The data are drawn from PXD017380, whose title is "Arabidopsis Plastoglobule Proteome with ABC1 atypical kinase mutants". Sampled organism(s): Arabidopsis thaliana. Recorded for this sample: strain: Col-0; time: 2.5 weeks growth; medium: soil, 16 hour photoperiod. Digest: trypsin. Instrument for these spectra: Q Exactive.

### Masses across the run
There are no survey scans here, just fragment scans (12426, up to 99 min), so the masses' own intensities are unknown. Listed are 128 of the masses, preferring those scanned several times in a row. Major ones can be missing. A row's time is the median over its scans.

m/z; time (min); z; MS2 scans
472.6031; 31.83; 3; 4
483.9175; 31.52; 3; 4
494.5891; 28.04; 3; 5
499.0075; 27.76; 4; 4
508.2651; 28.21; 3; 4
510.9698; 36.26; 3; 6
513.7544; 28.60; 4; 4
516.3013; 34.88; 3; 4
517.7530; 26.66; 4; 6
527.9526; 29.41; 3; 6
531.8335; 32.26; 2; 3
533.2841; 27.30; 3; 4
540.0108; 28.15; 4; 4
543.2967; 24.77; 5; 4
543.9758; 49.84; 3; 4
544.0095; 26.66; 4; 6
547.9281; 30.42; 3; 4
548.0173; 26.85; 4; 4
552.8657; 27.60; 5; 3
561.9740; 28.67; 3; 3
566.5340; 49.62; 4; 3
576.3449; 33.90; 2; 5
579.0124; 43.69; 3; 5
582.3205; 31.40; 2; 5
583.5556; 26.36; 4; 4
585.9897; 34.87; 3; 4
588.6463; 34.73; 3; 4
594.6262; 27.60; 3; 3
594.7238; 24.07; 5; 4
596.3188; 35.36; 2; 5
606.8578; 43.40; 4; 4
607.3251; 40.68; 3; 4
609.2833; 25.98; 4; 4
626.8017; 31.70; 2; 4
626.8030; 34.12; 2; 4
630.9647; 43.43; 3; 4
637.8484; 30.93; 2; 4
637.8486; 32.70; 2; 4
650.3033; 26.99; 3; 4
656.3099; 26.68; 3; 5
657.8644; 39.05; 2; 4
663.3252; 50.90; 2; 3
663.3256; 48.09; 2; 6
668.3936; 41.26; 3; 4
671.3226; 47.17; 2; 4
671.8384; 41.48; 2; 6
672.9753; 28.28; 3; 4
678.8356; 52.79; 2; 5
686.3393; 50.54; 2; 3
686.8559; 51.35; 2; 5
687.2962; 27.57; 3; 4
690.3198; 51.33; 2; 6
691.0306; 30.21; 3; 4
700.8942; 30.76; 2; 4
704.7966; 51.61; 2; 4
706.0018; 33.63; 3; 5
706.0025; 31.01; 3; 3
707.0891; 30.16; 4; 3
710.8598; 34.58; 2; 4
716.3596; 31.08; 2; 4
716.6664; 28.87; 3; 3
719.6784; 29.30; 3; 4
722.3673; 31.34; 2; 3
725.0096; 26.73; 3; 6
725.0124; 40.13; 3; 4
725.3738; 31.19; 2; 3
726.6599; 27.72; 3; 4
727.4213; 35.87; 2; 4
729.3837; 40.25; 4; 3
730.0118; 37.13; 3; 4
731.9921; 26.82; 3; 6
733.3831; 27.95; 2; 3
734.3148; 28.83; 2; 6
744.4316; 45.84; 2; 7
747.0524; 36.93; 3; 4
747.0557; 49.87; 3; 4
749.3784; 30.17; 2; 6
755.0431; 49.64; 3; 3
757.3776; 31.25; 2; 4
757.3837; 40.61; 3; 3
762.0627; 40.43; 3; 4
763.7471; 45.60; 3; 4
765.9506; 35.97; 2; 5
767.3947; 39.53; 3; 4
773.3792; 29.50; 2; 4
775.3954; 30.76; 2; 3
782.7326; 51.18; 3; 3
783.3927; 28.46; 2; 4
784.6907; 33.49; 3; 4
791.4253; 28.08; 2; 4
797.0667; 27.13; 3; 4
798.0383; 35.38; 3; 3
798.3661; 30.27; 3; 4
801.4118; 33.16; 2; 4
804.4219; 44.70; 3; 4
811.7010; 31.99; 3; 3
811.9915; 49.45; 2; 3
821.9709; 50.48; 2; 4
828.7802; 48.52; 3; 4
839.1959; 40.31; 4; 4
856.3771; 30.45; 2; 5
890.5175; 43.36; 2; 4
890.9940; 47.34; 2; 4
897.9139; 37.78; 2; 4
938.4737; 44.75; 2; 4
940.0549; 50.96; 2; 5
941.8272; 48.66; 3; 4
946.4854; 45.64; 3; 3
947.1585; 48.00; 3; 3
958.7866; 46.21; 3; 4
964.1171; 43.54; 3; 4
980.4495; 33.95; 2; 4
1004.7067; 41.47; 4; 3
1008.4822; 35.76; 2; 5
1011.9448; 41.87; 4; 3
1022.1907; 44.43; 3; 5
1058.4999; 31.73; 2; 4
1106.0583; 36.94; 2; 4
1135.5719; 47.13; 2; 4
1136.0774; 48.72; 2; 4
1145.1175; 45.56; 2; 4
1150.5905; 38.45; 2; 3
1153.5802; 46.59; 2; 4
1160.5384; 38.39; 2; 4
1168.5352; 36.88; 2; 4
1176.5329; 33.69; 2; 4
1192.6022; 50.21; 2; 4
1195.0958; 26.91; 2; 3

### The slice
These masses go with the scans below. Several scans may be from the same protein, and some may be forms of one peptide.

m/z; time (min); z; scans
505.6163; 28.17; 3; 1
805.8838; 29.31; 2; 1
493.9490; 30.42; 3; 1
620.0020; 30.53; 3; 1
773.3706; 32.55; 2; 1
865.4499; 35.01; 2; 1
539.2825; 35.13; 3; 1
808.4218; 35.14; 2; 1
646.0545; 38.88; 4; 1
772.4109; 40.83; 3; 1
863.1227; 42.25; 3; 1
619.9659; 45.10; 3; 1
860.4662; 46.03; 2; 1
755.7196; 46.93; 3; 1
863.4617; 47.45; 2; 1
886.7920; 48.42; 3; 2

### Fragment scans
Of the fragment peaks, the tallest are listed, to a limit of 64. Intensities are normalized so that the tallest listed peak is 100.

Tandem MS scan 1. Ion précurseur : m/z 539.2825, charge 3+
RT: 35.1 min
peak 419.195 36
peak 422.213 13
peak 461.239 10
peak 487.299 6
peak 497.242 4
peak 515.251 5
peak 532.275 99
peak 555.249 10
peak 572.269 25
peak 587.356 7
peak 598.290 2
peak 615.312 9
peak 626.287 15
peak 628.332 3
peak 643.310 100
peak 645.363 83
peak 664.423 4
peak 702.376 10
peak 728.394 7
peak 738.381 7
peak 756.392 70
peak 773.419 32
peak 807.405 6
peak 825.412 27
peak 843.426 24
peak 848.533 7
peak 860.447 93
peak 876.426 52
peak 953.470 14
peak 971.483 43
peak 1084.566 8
Top candidate: KADEQALSQLLEDR (near certain, 99%)
Peak identities:
y(3): 419.195
y(4): 532.275
y(5): 645.363
y(6): 773.419
y(7): 860.447
b(5): 572.269
b(6): 643.310
b(7): 756.392
b(8): 843.426
b(8)^2+: 422.213
b(9): 971.483
b(10): 1084.566
y(4)-17: 515.251
y(5)-17: 628.332
b(5)-17: 555.249
b(6)-17: 626.287
b(7)-18: 738.381
b(8)-18: 825.412
b(9)-18: 953.470
a(6): 615.312
a(7): 728.394

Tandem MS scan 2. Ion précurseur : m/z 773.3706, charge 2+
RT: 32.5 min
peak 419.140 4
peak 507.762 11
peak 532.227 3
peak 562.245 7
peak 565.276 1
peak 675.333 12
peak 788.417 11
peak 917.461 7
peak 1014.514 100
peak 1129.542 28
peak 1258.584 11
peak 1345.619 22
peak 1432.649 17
Top candidate: LSSEDPELLEEER (near certain, 99%)
Peak identities:
y(4): 562.245
y(5): 675.333
y(6): 788.417
y(7): 917.461
y(8): 1014.514
y(8)^2+: 507.762
y(9): 1129.542
y(9)^2+: 565.276
y(10): 1258.584
y(11): 1345.619
y(12): 1432.649
b(5): 532.227
int(SSED): 419.140

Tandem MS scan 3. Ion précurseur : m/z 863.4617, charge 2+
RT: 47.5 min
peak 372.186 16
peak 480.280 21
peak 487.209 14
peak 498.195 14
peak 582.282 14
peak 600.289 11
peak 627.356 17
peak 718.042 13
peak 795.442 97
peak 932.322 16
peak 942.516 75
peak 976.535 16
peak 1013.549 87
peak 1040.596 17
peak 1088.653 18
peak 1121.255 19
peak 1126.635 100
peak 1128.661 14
Top candidate: EVEELLAFPAFLGYK (near certain, 99%)
Peak identities:
y(4): 480.280
y(5): 627.356
y(7): 795.442
y(8): 942.516
y(9): 1013.549
y(10): 1126.635
b(4): 487.209
b(5): 600.289
b(5)-18: 582.282

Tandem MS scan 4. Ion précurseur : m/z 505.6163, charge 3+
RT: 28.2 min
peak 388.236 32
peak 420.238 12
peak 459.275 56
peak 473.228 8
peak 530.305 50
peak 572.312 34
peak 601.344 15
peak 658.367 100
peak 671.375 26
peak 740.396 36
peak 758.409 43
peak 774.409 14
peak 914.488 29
Top candidate: KGASEVVSVGAAAAAAR (near certain, 99%)
Peak identities:
y(4): 388.236
y(5): 459.275
y(6): 530.305
y(7): 601.344
y(8): 658.367
b(5): 473.228
b(6): 572.312
b(7): 671.375
b(8): 758.409
b(10): 914.488
b(8)-18: 740.396
b(9)-18^2+: 420.238

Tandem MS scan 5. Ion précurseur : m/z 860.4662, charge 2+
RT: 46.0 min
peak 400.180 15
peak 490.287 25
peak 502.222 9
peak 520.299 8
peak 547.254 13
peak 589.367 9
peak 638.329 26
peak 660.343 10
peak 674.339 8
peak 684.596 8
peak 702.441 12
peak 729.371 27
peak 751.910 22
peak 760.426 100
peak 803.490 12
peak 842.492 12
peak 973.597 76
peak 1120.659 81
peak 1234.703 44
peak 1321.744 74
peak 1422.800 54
Top candidate: EAPTSNFLGTLVELTK (near certain, 99%)
Peak identities:
y(4): 490.287
y(5): 589.367
y(6): 702.441
y(7): 803.490
y(9): 973.597
y(10): 1120.659
y(11): 1234.703
y(12): 1321.744
y(13): 1422.800
y(14)^2+: 760.426
y(8)-18: 842.492
y(14)-17^2+: 751.910
int(PTSNF): 547.254

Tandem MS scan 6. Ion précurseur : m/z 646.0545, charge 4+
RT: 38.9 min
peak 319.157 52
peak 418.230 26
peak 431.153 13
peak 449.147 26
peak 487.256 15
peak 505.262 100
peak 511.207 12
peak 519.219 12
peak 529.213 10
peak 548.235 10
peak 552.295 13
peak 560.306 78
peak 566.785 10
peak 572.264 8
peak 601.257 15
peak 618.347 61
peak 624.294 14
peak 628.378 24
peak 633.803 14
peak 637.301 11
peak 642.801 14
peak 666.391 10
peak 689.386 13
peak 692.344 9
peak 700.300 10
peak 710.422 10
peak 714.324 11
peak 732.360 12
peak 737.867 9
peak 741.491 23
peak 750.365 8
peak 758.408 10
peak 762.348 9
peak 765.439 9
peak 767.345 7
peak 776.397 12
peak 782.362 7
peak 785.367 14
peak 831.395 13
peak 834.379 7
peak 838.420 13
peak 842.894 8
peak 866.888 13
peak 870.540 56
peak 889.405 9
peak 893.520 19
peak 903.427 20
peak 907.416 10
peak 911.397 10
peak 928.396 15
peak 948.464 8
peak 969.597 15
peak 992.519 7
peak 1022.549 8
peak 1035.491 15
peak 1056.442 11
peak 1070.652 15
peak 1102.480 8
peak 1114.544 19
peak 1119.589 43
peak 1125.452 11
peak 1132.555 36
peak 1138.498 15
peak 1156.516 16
Top candidate: none found

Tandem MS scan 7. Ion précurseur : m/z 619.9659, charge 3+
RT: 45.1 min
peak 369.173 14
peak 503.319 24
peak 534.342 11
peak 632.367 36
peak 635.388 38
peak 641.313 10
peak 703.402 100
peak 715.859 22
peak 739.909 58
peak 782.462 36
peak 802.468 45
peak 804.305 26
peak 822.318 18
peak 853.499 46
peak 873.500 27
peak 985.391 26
Top candidate: DYEDGLEYAVAESVIGK (very likely, 90%)
Peak identities:
y(5): 503.319
y(6): 632.367
y(7): 703.402
y(8): 802.468
y(9): 873.500
b(7): 822.318
b(8): 985.391
b(7)-18: 804.305

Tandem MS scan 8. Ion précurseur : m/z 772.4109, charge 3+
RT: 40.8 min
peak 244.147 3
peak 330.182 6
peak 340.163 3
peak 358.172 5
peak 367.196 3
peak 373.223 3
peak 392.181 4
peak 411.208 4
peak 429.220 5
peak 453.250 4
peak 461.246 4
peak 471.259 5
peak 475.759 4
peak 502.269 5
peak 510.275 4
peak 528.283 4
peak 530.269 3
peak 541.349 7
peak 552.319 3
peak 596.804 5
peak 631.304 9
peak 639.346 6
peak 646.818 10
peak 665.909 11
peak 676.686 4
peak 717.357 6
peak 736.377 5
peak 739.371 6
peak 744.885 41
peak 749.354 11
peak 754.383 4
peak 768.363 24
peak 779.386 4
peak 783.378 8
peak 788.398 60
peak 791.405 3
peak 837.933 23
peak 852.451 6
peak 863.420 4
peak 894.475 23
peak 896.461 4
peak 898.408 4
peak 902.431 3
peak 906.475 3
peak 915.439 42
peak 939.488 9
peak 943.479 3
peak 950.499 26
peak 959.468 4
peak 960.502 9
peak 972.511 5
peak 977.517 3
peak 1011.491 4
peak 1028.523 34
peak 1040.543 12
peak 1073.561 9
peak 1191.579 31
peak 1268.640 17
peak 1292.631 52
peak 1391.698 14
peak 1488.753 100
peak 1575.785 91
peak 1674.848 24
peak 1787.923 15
Top candidate: AVGGSGVLVSPVTYIFHEETPR (near certain, 99%)
Peak identities:
y(3): 373.223
y(4): 502.269
y(5): 631.304
y(6): 768.363
y(7): 915.439
y(8): 1028.523
y(9): 1191.579
y(10): 1292.631
y(10)^2+: 646.818
y(11): 1391.698
y(12): 1488.753
y(12)^2+: 744.885
y(13): 1575.785
y(13)^2+: 788.398
y(14): 1674.848
y(14)^2+: 837.933
y(15): 1787.923
y(15)^2+: 894.475
y(17)^2+: 972.511
b(7): 528.283
y(7)-17: 898.408
y(8)-17: 1011.491
y(12)-17^2+: 736.377
y(13)-18^2+: 779.386
b(7)-18: 510.275

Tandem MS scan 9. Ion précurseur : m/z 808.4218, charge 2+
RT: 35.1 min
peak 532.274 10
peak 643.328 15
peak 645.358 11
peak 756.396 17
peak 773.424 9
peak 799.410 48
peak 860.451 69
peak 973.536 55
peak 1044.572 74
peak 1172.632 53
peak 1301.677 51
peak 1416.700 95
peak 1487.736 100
Same neutral mass as scan 1, in a different charge state and at about the same time. Shared peaks include that scan's b(7), y(4), y(5), y(6) and y(7).
Top candidate: KADEQALSQLLEDR (near certain, 99%)
Peak identities:
y(4): 532.274
y(5): 645.358
y(6): 773.424
y(7): 860.451
y(8): 973.536
y(9): 1044.572
y(10): 1172.632
y(11): 1301.677
y(12): 1416.700
y(13): 1487.736
b(7): 756.396
parent-18^2+: 799.410

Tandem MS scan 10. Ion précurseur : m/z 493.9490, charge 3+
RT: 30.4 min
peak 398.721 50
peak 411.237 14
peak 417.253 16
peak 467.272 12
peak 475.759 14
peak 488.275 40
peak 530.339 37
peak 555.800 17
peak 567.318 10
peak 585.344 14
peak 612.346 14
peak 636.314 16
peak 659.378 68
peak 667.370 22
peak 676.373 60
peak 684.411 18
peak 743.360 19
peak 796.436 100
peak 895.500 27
Top candidate: KGALNTVHEILER (near certain, 99%)
Peak identities:
y(3): 417.253
y(4): 530.339
y(5): 659.378
y(6): 796.436
y(6)^2+: 398.721
y(7): 895.500
y(9)^2+: 555.800
y(10)^2+: 612.346
y(12)^2+: 676.373
b(6): 585.344
b(7): 684.411
b(8)^2+: 411.237
b(9)^2+: 475.759
b(5)-17: 467.272
b(6)-18: 567.318
b(7)-17: 667.370
parent-17^3+: 488.275

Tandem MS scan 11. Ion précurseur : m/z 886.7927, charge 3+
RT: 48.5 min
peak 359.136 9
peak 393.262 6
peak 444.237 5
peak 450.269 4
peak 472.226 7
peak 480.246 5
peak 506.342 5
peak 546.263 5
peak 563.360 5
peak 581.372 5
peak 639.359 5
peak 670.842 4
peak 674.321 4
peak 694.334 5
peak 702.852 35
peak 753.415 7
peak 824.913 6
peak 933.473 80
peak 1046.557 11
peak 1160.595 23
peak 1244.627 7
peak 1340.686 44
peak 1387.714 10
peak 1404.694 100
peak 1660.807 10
Top candidate: GSLPLLSLDNPFPM(+15.99)NLPENLFGEK (very likely, 90%)
Peak identities:
y(4): 480.246
y(8): 933.473
y(9): 1046.557
y(10): 1160.595
y(12): 1404.694
y(12)^2+: 702.852
y(14)^2+: 824.913
b(6): 581.372
y(12)-64: 1340.686
y(12)-17^2+: 694.334
b(5)-18: 450.269
b(6)-18: 563.360
int(PM(+15.99)NL): 472.226

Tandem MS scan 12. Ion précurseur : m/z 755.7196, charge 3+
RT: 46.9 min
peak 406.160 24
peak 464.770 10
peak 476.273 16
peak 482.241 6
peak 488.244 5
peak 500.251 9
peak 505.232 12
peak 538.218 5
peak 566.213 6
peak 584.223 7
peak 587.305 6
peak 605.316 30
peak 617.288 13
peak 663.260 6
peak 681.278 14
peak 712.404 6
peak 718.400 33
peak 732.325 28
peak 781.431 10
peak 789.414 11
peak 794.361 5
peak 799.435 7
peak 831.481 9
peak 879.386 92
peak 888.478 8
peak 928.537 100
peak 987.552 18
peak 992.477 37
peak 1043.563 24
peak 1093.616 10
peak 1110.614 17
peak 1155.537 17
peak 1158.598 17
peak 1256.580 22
Top candidate: AAGGSGVLVSPLTYIFDEDTPR (very likely, 90%)
Peak identities:
y(4): 488.244
y(5): 617.288
y(6): 732.325
y(7): 879.386
y(8): 992.477
y(9): 1155.537
y(10): 1256.580
b(7): 500.251
b(9): 712.404
b(10): 799.435
b(13): 1110.614
b(7)-18: 482.241
b(10)-18: 781.431
int(IFDE): 505.232

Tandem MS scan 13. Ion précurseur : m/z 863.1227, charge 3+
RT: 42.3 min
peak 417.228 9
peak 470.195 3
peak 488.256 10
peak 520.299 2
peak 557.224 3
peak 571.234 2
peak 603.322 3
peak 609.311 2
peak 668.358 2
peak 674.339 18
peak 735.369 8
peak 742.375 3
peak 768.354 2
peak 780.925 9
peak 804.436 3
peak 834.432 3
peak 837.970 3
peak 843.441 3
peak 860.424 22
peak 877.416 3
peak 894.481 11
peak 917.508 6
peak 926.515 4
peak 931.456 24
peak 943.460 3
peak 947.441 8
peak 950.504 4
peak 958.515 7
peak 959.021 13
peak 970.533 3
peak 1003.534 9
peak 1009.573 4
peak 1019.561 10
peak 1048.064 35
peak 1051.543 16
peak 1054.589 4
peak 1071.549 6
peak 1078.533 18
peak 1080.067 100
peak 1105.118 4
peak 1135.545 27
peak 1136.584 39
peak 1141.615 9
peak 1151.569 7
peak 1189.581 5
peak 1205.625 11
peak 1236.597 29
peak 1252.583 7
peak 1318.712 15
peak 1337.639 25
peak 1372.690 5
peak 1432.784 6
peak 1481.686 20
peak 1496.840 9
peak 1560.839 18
Top candidate: TDVIGWQNIELISDRPLETM(+15.99)LK (very likely, 90%)
Peak identities:
y(10): 1205.625
y(10)^2+: 603.322
y(11): 1318.712
y(13): 1560.839
y(13)^2+: 780.925
y(15)^2+: 894.481
y(16)^2+: 958.515
y(17)^2+: 1051.543
y(18)^2+: 1080.067
y(9)-64: 1054.589
y(13)-64: 1496.840
y(16)-64^2+: 926.515
y(17)-64^2+: 1019.561
y(18)-64^2+: 1048.064
y(18)-17^2+: 1071.549
y(16)^2+ isotope: 959.021

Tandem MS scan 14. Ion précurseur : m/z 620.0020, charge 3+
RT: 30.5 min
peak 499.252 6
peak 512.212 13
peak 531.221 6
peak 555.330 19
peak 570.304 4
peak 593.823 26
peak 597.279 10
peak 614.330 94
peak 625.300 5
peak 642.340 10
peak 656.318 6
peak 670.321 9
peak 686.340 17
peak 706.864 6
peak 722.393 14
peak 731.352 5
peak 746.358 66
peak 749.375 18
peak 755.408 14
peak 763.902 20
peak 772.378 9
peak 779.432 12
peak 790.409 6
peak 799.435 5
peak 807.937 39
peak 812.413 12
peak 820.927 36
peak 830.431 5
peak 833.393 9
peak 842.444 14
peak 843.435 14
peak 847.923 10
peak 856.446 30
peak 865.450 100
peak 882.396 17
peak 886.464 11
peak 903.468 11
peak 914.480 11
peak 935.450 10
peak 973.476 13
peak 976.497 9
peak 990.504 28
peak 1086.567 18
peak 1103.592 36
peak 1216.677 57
Top candidate: KDGNNILLFRPEENAK (near certain, 99%)
Peak identities:
y(7): 843.435
y(8): 990.504
y(9): 1103.592
y(10): 1216.677
y(13)^2+: 779.432
y(14)^2+: 807.937
y(15)^2+: 865.450
b(7): 755.408
b(13)^2+: 763.902
b(14)^2+: 820.927
b(15)^2+: 856.446
y(8)-17: 973.476
y(9)-17: 1086.567
b(5)-17: 512.212
b(6)-17: 625.300
b(14)-17^2+: 812.413
parent-17^3+: 614.330

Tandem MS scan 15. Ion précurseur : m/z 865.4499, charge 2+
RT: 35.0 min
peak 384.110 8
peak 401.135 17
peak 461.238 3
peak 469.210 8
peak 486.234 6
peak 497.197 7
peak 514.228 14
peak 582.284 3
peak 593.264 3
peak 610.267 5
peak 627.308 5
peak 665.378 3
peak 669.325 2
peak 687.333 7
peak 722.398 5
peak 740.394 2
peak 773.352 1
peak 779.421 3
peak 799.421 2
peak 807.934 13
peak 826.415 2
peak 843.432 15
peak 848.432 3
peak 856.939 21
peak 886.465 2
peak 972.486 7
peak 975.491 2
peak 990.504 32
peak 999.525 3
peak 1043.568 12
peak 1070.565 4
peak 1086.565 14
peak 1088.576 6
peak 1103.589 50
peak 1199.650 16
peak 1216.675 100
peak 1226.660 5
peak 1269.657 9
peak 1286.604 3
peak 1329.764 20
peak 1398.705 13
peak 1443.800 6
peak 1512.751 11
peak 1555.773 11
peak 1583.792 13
Relative to scan 14, the neutral mass is about 128.10 Da lighter. The peaks in common include scan 14's y(7), y(8), y(9), y(10), y(13)^2+ and y(14)^2+. Moved by the same mass: scan 14's b(7) to 627.308 (b(6) here).
Top candidate: DGNNILLFRPEENAK (near certain, 99%)
Peak identities:
y(4): 461.238
y(6): 687.333
y(7): 843.432
y(8): 990.504
y(9): 1103.589
y(10): 1216.675
y(11): 1329.764
y(11)^2+: 665.378
y(12): 1443.800
y(12)^2+: 722.398
y(13)^2+: 779.421
y(14)^2+: 807.934
b(5): 514.228
b(6): 627.308
b(7): 740.394
b(9): 1043.568
b(11): 1269.657
b(12): 1398.705
b(13): 1512.751
b(14): 1583.792
y(6)-18: 669.325
y(7)-17: 826.415
y(8)-18: 972.486
y(9)-17: 1086.565
y(10)-17: 1199.650
y(14)-17^2+: 799.421
b(4)-17: 384.110
b(5)-17: 497.197
a(5): 486.234
parent-17^2+: 856.939

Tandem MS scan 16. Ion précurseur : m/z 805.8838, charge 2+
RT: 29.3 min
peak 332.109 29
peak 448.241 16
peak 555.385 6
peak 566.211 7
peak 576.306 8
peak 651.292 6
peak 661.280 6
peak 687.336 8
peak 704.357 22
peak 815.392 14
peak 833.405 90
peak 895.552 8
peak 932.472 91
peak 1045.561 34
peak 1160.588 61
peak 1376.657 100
Top candidate: YASEDLVEQQTEAK (near certain, 99%)
Peak identities:
y(4): 448.241
y(5): 576.306
y(6): 704.357
y(7): 833.405
y(8): 932.472
y(9): 1045.561
y(10): 1160.588
y(12): 1376.657
b(5): 566.211
y(6)-17: 687.336
y(7)-18: 815.392
b(6)-18: 661.280
int(SED): 332.109

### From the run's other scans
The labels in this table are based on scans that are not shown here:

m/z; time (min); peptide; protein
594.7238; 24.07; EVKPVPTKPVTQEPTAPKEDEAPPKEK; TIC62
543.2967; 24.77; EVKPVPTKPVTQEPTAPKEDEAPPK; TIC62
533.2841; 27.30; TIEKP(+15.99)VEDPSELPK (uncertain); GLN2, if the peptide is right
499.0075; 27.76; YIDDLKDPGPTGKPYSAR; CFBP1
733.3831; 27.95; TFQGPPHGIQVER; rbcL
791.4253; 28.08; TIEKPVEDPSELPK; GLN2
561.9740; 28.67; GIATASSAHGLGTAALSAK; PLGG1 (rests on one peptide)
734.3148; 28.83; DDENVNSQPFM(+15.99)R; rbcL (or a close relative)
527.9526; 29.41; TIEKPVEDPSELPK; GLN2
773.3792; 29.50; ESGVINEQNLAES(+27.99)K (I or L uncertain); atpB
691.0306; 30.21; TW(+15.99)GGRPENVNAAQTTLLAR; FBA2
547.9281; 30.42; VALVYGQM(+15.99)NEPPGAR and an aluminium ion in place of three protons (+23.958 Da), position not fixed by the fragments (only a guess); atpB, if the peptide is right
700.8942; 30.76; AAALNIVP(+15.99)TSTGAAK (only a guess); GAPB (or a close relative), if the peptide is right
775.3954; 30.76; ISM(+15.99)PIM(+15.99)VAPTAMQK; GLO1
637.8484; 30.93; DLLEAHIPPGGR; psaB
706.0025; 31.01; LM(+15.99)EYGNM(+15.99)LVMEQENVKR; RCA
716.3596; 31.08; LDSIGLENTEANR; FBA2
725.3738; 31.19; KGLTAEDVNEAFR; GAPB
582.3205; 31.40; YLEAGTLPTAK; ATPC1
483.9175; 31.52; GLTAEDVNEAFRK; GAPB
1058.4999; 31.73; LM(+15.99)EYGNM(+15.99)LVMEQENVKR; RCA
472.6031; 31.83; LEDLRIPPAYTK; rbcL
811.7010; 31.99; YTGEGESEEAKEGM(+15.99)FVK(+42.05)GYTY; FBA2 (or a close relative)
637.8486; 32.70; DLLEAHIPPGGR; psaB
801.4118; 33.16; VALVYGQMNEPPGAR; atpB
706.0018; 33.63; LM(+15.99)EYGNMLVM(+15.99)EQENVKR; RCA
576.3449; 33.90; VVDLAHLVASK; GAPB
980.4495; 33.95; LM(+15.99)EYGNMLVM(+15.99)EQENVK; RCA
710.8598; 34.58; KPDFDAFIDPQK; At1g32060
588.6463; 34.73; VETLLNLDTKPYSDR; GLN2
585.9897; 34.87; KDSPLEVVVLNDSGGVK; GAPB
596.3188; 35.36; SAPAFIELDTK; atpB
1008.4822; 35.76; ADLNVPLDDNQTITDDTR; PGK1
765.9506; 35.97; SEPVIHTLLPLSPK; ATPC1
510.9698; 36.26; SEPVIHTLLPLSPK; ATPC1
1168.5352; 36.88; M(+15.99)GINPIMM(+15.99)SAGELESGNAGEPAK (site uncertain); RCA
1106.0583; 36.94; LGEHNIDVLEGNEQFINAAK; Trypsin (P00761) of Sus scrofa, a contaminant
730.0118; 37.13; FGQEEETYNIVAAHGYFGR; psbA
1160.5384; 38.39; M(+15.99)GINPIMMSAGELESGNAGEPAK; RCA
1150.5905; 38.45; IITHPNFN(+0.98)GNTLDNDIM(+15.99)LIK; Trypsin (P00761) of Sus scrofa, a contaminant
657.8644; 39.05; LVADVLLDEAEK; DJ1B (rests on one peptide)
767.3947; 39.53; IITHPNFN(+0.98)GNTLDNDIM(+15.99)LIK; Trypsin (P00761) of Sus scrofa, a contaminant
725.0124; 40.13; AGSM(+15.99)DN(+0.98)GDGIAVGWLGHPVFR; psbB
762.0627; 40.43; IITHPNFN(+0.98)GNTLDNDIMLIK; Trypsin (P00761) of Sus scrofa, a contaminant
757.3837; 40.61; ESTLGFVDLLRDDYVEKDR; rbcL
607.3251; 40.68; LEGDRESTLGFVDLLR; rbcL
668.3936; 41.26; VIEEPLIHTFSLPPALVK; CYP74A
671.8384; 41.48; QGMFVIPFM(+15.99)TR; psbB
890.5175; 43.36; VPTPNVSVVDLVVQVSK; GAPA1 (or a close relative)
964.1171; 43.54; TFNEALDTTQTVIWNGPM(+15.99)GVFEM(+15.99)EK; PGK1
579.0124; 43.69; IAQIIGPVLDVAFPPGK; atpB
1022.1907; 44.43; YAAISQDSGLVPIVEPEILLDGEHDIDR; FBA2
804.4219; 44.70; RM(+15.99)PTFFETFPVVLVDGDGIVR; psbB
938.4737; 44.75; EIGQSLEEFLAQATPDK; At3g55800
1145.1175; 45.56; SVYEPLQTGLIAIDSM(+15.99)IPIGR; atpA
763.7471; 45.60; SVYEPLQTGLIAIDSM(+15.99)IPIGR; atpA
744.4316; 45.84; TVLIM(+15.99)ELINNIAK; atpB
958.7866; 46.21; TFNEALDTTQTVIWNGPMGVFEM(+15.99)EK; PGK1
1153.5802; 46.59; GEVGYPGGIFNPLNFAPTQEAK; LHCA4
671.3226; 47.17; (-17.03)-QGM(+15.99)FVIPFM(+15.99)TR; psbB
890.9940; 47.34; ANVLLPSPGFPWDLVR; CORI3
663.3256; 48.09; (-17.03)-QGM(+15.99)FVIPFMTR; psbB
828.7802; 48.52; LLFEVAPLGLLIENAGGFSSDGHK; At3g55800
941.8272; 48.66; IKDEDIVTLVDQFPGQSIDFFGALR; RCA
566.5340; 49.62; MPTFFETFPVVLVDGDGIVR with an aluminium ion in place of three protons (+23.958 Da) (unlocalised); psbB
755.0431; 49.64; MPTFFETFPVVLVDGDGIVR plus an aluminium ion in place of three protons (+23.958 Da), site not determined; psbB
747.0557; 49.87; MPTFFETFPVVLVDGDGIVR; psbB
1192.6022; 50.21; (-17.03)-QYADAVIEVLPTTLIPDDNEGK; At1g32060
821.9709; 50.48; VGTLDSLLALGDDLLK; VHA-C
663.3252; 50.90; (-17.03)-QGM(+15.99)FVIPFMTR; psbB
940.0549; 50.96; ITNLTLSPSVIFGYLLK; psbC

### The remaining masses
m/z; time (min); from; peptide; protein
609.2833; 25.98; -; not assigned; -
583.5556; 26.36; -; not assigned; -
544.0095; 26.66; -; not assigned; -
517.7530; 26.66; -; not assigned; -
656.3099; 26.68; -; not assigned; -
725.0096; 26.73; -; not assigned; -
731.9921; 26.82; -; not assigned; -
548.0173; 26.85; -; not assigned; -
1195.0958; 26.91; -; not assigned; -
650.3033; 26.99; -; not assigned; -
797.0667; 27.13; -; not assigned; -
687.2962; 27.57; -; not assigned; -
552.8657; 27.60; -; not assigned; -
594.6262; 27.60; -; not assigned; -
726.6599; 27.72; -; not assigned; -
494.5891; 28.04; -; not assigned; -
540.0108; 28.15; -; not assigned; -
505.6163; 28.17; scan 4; KGASEVVSVGAAAAAAR; hypothetical protein (A0A384KQ28)
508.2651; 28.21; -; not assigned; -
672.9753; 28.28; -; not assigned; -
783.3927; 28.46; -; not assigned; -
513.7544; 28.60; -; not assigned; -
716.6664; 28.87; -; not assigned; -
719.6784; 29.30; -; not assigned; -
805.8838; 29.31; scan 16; YASEDLVEQQTEAK; hypothetical protein (A0A384KQ28)
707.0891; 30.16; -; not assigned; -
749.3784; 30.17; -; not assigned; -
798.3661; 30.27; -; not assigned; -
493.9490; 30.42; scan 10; KGALNTVHEILER; HISN1A
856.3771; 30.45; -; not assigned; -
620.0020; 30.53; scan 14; KDGNNILLFRPEENAK; BCAT3
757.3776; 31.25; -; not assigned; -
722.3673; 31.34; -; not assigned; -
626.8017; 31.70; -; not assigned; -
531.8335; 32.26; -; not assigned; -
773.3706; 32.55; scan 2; LSSEDPELLEEER; DSP4
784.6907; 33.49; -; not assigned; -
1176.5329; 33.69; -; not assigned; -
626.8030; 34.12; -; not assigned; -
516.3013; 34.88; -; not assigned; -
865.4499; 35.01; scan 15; DGNNILLFRPEENAK; BCAT3
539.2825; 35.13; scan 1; KADEQALSQLLEDR; CAO
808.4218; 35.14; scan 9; KADEQALSQLLEDR; CAO
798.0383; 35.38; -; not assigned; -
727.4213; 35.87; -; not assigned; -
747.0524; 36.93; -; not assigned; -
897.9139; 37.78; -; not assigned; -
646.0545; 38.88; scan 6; not assigned; -
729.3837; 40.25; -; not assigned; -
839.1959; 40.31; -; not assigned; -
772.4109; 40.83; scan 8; AVGGSGVLVSPVTYIFHEETPR; HISN1B
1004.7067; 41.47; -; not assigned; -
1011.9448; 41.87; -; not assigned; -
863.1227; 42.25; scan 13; TDVIGWQNIELISDRPLETM(+15.99)LK; PYD1
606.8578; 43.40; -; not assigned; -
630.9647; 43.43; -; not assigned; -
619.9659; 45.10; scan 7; DYEDGLEYAVAESVIGK; CAO
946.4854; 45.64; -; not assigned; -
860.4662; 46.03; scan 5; EAPTSNFLGTLVELTK; Alpha/beta-Hydrolases superfamily protein (A4IJ41)
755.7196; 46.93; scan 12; AAGGSGVLVSPLTYIFDEDTPR; HISN1A
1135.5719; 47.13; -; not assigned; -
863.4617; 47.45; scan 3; EVEELLAFPAFLGYK; MTERF8
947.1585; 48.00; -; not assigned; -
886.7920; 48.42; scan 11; GSLPLLSLDNPFPM(+15.99)NLPENLFGEK; ATAB2
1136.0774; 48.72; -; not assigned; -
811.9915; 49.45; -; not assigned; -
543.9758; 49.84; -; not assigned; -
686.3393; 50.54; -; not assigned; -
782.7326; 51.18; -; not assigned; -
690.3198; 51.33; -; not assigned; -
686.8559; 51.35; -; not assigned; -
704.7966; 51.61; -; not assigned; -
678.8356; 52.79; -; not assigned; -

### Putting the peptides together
- Scans 1, 7 and 9: 2 peptides of Signal recognition particle 43 kDa protein, chloroplastic (CAO, O22265). These scans cover residues 138-151 and 312-328 of its 373 residues.
- Scans 4 and 16: 2 peptides of hypothetical protein (At3g18790, A0A384KQ28). These scans cover residues 208-224 and 280-293 of its 300 residues.
- Scans 10 and 12: 2 peptides of ATP phosphoribosyltransferase 1, chloroplastic (HISN1A, Q9S762). These scans cover residues 289-301 and 380-401 of its 411 residues.
- Scans 14 and 15: 2 peptides of Branched-chain-amino-acid aminotransferase 3, chloroplastic (BCAT3, Q9M401). These scans cover residues 141-156 of its 413 residues.